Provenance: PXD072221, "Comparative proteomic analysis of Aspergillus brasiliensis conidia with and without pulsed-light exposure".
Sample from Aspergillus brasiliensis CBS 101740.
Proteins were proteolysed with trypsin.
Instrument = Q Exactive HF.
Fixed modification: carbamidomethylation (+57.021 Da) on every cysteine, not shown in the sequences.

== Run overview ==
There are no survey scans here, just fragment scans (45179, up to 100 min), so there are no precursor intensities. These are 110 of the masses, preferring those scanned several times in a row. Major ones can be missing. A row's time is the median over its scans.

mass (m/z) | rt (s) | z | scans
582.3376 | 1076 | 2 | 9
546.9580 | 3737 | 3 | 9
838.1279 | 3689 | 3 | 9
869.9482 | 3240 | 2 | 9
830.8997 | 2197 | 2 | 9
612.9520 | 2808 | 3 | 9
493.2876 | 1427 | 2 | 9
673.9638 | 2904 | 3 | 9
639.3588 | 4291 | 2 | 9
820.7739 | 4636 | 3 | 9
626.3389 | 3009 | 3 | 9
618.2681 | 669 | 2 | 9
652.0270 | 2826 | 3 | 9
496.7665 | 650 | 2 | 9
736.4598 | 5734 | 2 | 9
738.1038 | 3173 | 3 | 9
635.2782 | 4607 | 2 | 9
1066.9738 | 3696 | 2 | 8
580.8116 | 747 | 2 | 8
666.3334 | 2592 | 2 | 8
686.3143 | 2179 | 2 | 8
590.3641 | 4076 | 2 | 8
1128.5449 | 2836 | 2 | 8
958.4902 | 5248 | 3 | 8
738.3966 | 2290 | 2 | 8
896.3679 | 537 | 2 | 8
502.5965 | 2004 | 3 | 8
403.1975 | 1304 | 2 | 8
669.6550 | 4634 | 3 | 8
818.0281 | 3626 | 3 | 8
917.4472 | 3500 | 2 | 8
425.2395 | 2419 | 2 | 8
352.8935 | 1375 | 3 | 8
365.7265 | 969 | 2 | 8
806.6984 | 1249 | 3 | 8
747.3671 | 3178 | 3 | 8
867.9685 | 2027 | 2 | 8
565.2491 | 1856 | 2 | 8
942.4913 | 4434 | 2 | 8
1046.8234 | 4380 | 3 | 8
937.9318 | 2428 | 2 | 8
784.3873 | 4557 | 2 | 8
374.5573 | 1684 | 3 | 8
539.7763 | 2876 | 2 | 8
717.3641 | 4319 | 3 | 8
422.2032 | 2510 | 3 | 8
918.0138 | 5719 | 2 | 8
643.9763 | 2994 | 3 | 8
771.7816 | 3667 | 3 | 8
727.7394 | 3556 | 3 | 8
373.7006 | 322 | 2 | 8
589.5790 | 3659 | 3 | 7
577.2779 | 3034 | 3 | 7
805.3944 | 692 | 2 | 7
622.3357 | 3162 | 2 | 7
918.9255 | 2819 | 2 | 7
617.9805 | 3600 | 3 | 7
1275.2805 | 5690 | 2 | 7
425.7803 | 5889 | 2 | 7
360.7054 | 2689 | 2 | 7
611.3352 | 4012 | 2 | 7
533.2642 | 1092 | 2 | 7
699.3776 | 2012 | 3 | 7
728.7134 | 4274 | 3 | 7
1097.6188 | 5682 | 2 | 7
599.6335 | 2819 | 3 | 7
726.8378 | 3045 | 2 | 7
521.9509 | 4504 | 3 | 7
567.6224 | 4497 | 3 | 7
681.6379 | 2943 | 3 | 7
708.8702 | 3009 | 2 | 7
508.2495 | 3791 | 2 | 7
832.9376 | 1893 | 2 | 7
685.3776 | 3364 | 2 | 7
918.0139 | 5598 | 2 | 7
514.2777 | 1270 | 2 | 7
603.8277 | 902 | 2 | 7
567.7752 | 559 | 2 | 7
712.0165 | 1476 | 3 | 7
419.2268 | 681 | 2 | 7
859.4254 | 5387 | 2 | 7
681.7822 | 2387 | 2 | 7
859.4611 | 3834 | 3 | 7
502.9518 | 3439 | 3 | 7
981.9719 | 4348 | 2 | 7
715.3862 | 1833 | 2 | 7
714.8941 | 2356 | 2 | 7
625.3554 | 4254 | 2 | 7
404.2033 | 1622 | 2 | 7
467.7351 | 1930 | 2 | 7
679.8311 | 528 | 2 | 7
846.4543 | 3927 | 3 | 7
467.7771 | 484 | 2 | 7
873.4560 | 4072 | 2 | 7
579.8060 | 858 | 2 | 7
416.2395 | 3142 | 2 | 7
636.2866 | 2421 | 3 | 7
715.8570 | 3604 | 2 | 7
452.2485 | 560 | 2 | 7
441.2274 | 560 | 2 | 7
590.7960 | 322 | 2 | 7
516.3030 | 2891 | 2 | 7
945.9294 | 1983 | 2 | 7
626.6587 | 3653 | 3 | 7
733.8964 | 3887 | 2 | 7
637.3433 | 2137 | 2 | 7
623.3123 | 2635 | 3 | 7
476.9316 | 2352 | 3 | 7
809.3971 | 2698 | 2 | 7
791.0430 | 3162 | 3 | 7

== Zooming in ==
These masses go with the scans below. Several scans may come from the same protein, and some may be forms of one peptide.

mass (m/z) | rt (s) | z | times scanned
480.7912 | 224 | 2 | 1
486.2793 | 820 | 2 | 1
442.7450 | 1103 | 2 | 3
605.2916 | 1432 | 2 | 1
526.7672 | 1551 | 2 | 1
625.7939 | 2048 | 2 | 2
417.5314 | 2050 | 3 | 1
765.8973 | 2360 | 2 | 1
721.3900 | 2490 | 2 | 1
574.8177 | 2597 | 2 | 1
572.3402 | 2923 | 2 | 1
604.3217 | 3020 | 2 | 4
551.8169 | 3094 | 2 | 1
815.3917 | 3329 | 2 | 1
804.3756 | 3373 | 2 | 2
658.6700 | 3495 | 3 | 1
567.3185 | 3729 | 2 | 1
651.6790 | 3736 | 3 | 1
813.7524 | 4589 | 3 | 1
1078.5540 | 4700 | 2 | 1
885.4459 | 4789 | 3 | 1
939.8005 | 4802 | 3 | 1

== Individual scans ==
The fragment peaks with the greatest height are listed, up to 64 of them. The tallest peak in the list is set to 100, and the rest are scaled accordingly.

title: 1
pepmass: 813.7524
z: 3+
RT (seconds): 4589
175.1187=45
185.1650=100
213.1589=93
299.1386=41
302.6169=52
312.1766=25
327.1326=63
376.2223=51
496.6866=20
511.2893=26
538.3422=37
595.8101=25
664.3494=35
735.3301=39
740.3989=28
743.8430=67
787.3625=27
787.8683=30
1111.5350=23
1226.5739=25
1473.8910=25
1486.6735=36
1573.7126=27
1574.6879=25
Peak annotations: no ion series assigned
Call: no confident match

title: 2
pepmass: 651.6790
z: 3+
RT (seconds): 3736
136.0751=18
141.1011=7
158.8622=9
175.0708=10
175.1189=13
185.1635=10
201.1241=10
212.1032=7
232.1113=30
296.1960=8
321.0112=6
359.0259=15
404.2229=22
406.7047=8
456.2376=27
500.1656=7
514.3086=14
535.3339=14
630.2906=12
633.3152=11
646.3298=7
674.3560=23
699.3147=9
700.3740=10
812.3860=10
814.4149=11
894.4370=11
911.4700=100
Peak annotations:
175.12 y1 +R
514.31 y4 +NPK
700.37 y6 +AD
814.41 y7 +N
911.47 y8 +P
456.24 y8^2+
630.29 b5
894.44 y8-NH3
232.11 a2
201.12 int(LS)
212.10 int(PN)
Call: CVEQLLSLVPNADNPKR
ID confidence: high

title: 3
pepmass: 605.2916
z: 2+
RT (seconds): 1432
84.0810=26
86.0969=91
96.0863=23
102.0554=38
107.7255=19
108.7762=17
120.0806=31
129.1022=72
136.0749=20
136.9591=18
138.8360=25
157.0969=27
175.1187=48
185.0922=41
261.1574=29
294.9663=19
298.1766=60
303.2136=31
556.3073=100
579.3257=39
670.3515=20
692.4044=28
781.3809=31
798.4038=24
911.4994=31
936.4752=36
Peak annotations:
175.12 y1 +R
303.21 y2 +K
579.33 y4 +FE
692.40 y5 +L
936.48 y7 +DE
84.08 immonium K-NH3
86.10 immonium L/I
102.06 immonium E
120.08 immonium F
Call: GSEDELFEKR
ID confidence: very high

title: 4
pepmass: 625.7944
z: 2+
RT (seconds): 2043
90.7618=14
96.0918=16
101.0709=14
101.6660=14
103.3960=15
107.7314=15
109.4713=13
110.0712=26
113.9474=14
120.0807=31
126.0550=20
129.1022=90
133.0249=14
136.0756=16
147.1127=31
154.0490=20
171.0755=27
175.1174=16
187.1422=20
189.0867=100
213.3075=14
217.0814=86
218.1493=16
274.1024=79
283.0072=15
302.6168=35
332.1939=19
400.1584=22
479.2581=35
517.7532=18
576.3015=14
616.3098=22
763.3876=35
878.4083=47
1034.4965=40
Peak annotations:
147.11 y1 +K
218.15 y2 +A
332.19 y3 +N
479.26 y4 +F
616.31 y5 +H
763.39 y6 +F
878.41 y7 +D
1034.50 y9 +GV
517.75 y9^2+
217.08 b2 +SE
274.10 b3 +G
129.10 y1-H2O
189.09 a2
400.16 int(DFH)
110.07 immonium H
120.08 immonium F
Call: SEGVDFHFNAK
ID confidence: very high

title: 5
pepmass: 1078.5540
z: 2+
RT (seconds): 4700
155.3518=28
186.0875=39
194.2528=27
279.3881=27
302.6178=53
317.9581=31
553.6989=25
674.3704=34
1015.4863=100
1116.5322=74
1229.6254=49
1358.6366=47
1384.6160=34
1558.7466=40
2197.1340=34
Peak annotations:
674.37 y6
1015.49 y9 +PED
1116.53 y10 +T
1229.63 y11 +L
186.09 b2 +AN
Call: ANVEALSLELTPEDVAEVEK
ID confidence: high

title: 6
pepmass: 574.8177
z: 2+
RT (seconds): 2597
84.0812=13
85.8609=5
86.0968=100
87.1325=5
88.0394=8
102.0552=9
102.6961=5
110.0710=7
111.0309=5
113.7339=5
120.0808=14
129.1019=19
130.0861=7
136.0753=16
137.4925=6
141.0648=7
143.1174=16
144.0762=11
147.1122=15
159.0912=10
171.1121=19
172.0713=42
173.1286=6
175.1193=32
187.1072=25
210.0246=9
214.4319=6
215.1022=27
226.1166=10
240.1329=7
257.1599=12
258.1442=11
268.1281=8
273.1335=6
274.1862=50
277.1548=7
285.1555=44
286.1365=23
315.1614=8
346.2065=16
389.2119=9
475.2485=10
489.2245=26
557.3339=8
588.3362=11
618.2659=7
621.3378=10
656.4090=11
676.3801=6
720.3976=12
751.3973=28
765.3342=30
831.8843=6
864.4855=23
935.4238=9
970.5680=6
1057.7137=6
Peak annotations:
147.11 y1 +K
346.21 y3 +AQ
475.25 y4 +E
588.34 y5 +L
751.40 y6 +Y
864.49 y7 +I
172.07 b2 +NG
285.16 b3 +I
129.10 y1-H2O
130.09 y1-NH3
258.14 y2-NH3
268.13 b3-NH3
144.08 a2
257.16 a3
143.12 int(GI-CO)
171.11 int(GI)
277.15 int(IY)
84.08 immonium K-NH3
86.10 immonium L/I
102.06 immonium E
136.08 immonium Y
Call: NGIIYLEAQK
ID confidence: very high

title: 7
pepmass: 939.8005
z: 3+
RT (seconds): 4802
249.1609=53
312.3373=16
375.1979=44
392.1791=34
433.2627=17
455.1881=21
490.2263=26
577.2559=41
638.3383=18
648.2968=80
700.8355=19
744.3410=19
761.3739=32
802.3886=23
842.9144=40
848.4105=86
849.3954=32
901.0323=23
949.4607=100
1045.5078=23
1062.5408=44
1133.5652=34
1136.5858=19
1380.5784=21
Peak annotations:
375.20 y4
490.23 y5 +D
577.26 y6 +S
648.30 y7 +A
761.37 y8 +I
848.41 y9 +S
949.46 y10 +T
1062.54 y11 +L
1133.57 y12 +A
392.18 b3 +LYD
700.84 b12^2+
842.91 b15^2+ +VNA
744.34 y8-NH3
1045.51 y11-NH3
249.16 a2
455.19 int(HTTD)
Call: LYDVDQVLHTTDVNAALTSIASDGNGK
ID confidence: high

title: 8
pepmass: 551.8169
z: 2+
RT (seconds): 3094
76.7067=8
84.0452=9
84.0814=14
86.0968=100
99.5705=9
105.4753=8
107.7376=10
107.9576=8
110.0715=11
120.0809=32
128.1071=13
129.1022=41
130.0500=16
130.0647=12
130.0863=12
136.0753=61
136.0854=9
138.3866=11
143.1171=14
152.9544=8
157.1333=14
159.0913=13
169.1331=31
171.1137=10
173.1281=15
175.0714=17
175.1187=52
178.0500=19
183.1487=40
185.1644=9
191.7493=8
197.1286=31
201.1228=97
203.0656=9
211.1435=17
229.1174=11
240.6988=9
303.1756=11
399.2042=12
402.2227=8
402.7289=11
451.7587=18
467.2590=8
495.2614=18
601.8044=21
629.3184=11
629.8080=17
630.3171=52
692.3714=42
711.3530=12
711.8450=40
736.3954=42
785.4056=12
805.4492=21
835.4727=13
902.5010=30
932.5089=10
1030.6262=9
Peak annotations:
175.12 y1 +R
303.18 y2 +Q
692.37 y5 +FLE
805.45 y6 +L
902.50 y7 +P
451.76 y7^2+
201.12 b2 +VT
173.13 a2
84.05 immonium E-H2O
86.10 immonium L/I
120.08 immonium F
Call: VTPLFLEQR
ID confidence: very high

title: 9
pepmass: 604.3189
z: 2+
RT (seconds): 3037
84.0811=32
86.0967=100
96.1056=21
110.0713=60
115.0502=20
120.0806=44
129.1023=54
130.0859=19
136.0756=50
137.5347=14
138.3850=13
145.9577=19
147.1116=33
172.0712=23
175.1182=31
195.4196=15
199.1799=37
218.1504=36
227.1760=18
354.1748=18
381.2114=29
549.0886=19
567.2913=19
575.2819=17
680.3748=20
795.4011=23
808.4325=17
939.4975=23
Peak annotations:
147.11 y1 +K
218.15 y2 +A
381.21 y3 +Y
567.29 y4 +W
680.37 y5 +L
808.43 y6 +Q
115.05 b2 +GG
172.07 b3 +G
129.10 y1-H2O
130.09 y1-NH3
84.08 immonium K-NH3
86.10 immonium L/I
136.08 immonium Y
Call: GGGNLQLWYAK isolated at M+1
ID confidence: very high

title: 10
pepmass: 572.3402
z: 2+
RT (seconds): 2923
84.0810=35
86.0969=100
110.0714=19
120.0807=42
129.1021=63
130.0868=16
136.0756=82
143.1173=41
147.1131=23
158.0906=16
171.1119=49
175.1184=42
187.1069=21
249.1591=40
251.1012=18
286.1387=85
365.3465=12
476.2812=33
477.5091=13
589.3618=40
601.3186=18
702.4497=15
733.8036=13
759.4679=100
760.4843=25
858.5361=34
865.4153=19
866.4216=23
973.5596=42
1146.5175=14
Peak annotations:
175.12 y1 +R
476.28 y4 +TTV
589.36 y5 +I
702.45 y6 +L
759.47 y7 +G
858.54 y8 +V
973.56 y9 +D
171.11 b2 +VA
286.14 b3 +D
158.09 y1-NH3
143.12 a2
86.10 immonium L/I
Call: VADVGLITTVR
ID confidence: very high

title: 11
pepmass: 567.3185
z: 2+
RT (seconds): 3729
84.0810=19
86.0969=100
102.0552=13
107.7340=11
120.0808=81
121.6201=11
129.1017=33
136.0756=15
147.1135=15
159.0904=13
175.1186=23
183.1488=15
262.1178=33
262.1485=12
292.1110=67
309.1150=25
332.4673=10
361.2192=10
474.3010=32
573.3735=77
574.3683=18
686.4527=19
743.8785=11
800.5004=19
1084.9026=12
Peak annotations:
175.12 y1 +R
262.15 y2 +S
361.22 y3 +V
474.30 y4 +L
573.37 y5 +V
686.45 y6 +I
800.50 y7 +N
262.12 int(FN)
86.10 immonium L/I
120.08 immonium F
Call: ADFNIVLVSR
ID confidence: very high

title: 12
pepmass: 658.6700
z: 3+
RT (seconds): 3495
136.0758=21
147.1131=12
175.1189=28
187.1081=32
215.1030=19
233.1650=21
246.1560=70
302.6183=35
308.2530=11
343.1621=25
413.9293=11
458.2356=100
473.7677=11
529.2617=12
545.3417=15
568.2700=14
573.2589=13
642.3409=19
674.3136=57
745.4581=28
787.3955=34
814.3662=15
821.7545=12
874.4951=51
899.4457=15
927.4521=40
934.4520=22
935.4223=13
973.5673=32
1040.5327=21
Peak annotations:
175.12 y1 +R
246.16 y2 +A
458.24 y4 +PD
573.26 y5 +D
674.31 y6 +T
787.40 y7 +L
934.45 y8 +F
814.37 b8
927.45 b9 +I
1040.53 b10 +L
642.34 b12-NH3^2+
Call: ANNVKGDDILFLTDPDAR
ID confidence: very high
Probable co-eluting peptide: DVQVETVTGVLR, 2+, precursor 658.36. Ions: b2 215.10, b3 343.16, y5 545.34, y7 745.46, y8 874.50, y9 973.57

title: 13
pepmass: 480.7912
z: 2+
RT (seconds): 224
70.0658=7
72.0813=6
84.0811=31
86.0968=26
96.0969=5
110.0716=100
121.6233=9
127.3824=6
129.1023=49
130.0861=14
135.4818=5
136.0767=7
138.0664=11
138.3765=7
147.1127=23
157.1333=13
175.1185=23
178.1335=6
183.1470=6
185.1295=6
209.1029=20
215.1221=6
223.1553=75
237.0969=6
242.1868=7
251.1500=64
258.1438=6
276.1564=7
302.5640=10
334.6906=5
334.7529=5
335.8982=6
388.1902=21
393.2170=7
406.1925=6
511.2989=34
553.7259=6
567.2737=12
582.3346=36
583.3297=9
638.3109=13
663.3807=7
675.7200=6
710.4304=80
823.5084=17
Peak annotations:
175.12 y1 +R
511.30 y5
582.33 y6 +A
710.43 y7 +K
823.51 y8 +L
251.15 b2 +HL
223.16 a2
242.19 int(LK)
70.07 immonium P
84.08 immonium K-NH3
86.10 immonium L/I
110.07 immonium H
Call: HLKAPPAAR
ID confidence: high

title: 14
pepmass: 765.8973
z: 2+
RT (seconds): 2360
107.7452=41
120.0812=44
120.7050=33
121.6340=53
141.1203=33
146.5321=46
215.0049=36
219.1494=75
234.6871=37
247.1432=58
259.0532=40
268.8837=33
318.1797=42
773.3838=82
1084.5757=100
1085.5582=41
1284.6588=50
Peak annotations:
773.38 y7
1084.58 y10 +PTL
1284.66 y12 +AE
247.14 b2 +FV
318.18 b3 +A
219.15 a2
120.08 immonium F
Call: FVAEPTLPQQSSAR
ID confidence: high

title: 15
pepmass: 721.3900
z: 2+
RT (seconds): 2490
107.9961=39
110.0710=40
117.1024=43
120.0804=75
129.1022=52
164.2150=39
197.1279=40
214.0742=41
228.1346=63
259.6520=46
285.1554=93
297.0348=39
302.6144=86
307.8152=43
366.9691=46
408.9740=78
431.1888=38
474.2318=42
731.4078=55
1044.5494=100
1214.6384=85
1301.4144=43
Peak annotations:
731.41 y6
1044.55 y9 +NQA
1214.64 y11 +GI
228.13 b2 +VQ
285.16 b3 +G
Call: VQGINQATDNIIR
ID confidence: high

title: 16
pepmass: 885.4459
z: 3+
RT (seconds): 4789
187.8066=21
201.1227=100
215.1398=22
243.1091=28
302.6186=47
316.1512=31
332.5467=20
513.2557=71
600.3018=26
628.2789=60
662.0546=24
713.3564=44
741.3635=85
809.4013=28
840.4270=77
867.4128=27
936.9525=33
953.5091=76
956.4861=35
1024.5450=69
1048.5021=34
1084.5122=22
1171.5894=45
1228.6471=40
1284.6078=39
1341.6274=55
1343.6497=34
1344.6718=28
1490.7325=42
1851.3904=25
Peak annotations:
513.26 y5
628.28 y6 +D
741.36 y7 +I
840.43 y8 +V
953.51 y9 +L
1024.55 y10 +A
1228.65 y12 +GF
1343.65 y13 +D
1490.73 y14 +F
1048.50 y19^2+
201.12 int(SI)
243.11 int(NQ)
316.15 int(IDS)
Call: IGTSSIYTVNQFDGFALVIDSHGGR
ID confidence: high

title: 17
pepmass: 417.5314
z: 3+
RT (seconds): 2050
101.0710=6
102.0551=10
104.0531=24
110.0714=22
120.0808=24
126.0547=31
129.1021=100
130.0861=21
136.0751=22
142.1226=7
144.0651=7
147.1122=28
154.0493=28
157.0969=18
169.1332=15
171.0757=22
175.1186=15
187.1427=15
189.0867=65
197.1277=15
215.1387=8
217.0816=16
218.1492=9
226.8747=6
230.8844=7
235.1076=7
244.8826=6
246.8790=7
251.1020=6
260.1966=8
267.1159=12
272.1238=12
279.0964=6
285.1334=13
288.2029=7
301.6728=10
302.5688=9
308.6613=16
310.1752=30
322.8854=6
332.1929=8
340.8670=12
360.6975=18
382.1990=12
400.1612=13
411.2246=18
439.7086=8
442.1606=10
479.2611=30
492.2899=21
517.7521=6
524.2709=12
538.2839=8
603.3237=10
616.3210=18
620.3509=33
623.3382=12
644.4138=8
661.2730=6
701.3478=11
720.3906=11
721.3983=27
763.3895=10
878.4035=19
Same neutral mass as scan 4, at another charge and at about the same time. Recurring here: scan 4's y1, y2, y3, y4, y5, y6, y7 and y9^2+.
Peak annotations:
147.11 y1 +K
218.15 y2 +A
332.19 y3 +N
479.26 y4 +F
616.32 y5 +H
308.66 y5^2+
763.39 y6 +F
382.20 y6^2+
878.40 y7 +D
439.71 y7^2+
517.75 y9^2+ +GV
217.08 b2 +SE
129.10 y1-H2O
130.09 y1-NH3
189.09 a2
272.12 int(GVD)
400.16 int(DFH)
102.06 immonium E
110.07 immonium H
120.08 immonium F
Call: SEGVDFHFNAK
ID confidence: very high

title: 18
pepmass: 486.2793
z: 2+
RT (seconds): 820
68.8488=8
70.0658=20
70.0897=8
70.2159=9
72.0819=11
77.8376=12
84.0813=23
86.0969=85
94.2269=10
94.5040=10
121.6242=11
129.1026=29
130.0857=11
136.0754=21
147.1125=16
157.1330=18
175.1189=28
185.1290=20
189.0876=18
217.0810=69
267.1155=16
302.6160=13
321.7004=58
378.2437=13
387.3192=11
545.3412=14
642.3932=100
Peak annotations:
175.12 y1 +R
545.34 y4 +LKE
642.39 y5 +P
321.70 y5^2+
378.24 y6^2+ +I
217.08 b2 +SE
189.09 a2
70.07 immonium P
84.08 immonium K-NH3
86.10 immonium L/I
Call: SEIPLKER
ID confidence: moderate

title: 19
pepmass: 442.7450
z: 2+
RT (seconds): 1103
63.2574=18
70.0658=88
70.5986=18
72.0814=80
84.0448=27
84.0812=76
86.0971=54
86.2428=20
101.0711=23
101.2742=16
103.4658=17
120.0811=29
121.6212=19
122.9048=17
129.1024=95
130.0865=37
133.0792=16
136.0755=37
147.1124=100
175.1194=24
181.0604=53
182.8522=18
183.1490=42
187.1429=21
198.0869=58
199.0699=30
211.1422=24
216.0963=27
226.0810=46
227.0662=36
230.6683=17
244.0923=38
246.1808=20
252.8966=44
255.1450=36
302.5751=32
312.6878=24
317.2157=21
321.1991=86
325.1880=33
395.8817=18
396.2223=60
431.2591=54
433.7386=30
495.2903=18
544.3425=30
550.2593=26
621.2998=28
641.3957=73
Peak annotations:
147.11 y1 +K
246.18 y2 +V
317.22 y3 +A
431.26 y4 +N
544.34 y5 +I
641.40 y6 +P
321.20 y6^2+
244.09 b2 +QD
129.10 y1-H2O
130.09 y1-NH3
312.69 y6-NH3^2+
226.08 b2-H2O
227.07 b2-NH3
550.26 b5-H2O
621.30 b6-H2O
101.07 a1
216.10 a2
433.74 p-H2O^2+
183.15 int(PI-CO)
211.14 int(PI)
325.19 int(PIN)
396.22 int(PINA)
495.29 int(PINAV)
70.07 immonium P
72.08 immonium V
84.04 immonium Q-NH3
84.08 immonium K-NH3
86.10 immonium L/I
Call: QDPINAVK
ID confidence: very high

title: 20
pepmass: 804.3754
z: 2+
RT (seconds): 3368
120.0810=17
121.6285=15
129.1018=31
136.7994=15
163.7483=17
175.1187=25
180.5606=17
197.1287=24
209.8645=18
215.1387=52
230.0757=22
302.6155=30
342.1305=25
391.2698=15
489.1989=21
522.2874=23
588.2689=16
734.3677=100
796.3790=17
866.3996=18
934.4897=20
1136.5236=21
Peak annotations: no ion series assigned
Call: unassigned

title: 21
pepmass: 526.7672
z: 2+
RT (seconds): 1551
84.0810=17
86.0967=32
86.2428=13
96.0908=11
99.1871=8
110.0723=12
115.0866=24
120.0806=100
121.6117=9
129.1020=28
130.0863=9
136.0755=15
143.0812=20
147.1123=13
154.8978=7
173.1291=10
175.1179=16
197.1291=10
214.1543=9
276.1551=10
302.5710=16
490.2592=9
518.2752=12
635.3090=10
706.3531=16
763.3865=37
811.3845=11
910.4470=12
Peak annotations:
147.11 y1 +K
276.16 y2 +E
518.28 y4 +EI
706.35 y6 +ST
763.39 y7 +G
910.45 y8 +F
143.08 b2 +AA
129.10 y1-H2O
130.09 y1-NH3
115.09 a2
84.08 immonium K-NH3
86.10 immonium L/I
120.08 immonium F
Call: AAFGSTEIEK
ID confidence: very high

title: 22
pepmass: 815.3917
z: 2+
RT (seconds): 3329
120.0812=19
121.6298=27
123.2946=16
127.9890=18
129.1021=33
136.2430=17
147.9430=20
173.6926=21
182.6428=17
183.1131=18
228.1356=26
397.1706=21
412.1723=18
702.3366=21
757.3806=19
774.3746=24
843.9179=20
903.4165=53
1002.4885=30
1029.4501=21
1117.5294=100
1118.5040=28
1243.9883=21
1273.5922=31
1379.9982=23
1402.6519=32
Peak annotations:
774.37 y6
903.42 y7 +E
1002.49 y8 +V
1117.53 y9 +D
1273.59 y11 +GV
1402.65 y12 +E
228.14 b2 +LN
397.17 b4-NH3
120.08 immonium F
Call: LNEGVDVEFYTSTR
ID confidence: high

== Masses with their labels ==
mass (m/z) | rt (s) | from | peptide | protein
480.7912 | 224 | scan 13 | HLKAPPAAR | Calnexin (A0A1L9USY7)
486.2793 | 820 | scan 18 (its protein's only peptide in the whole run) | SEIPLKER (uncertain) | C-CAP/cofactor C-like domain-containing protein (A0A1L9UKA2), if the peptide is right (rests on one peptide)
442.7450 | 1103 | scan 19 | QDPINAVK | Calnexin (A0A1L9USY7)
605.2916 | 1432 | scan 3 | GSEDELFEKR | Probable Xaa-Pro aminopeptidase PEPP (A0A1L9U7G4)
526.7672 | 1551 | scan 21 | AAFGSTEIEK | Uncharacterized protein (A0A1L9V3G8)
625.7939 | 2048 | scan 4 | SEGVDFHFNAK | Oleate hydratase (A0A1L9U9A2)
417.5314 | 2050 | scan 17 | SEGVDFHFNAK | Oleate hydratase (A0A1L9U9A2)
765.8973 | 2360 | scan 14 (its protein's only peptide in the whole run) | FVAEPTLPQQSSAR | Ino eighty subunit 1 (A0A1L9UHX9) (rests on one peptide)
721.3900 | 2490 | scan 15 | VQGINQATDNIIR | L-type lectin-like domain-containing protein (A0A1L9U6E5)
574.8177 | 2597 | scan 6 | NGIIYLEAQK | Probable Xaa-Pro aminopeptidase PEPP (A0A1L9U7G4)
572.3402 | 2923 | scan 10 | VADVGLITTVR | Uncharacterized protein (A0A1L9V3G8)
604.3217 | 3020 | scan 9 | GGGNLQLWYAK isolated at M+1 | L-type lectin-like domain-containing protein (A0A1L9U6E5)
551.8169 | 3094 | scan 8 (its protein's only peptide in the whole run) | VTPLFLEQR | Zn(2)-C6 fungal-type domain-containing protein (A0A1L9UQG1) (rests on one peptide)
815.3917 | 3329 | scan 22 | LNEGVDVEFYTSTR | CENP-V/GFA domain-containing protein (A0A1L9UNQ5)
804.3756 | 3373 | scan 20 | unknown | -
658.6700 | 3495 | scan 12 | ANNVKGDDILFLTDPDAR | Thioredoxin peroxidase (A0A1L9UKP1)
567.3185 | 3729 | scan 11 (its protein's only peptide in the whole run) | ADFNIVLVSR | Very-long-chain 3-oxoacyl-CoA reductase (A0A1L9UXM3) (rests on one peptide)
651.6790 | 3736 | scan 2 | CVEQLLSLVPNADNPKR | Oleate hydratase (A0A1L9U9A2)
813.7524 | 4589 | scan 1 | unknown | -
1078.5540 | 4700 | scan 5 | ANVEALSLELTPEDVAEVEK | NADP-dependent oxidoreductase domain-containing protein (A0A1L9V0E0)
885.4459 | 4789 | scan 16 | IGTSSIYTVNQFDGFALVIDSHGGR | L-type lectin-like domain-containing protein (A0A1L9U6E5)
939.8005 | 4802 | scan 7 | LYDVDQVLHTTDVNAALTSIASDGNGK | Probable Xaa-Pro aminopeptidase PEPP (A0A1L9U7G4)

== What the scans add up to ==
- Scans 2, 4 and 17: 2 peptides of Oleate hydratase (ASPBRDRAFT_133809, A0A1L9U9A2). These scans cover residues 81-97 and 235-245 of its 538 residues.
- Scans 3, 6 and 7: 3 peptides of Probable Xaa-Pro aminopeptidase PEPP (ASPBRDRAFT_135871, A0A1L9U7G4). These scans cover residues 33-42, 110-136 and 337-346 of its 466 residues.
- Scans 9, 15 and 16: 3 peptides of L-type lectin-like domain-containing protein (ASPBRDRAFT_136332, A0A1L9U6E5). These scans cover residues 97-107, 113-137 and 286-298 of its 416 residues.
- Scans 10 and 21: 2 peptides of Uncharacterized protein (ASPBRDRAFT_113156, A0A1L9V3G8). These scans cover residues 413-422 and 531-541 of its 918 residues.
- Scans 13 and 19: 2 peptides of Calnexin (ASPBRDRAFT_27695, A0A1L9USY7). These scans cover residues 201-209 and 484-491 of its 564 residues.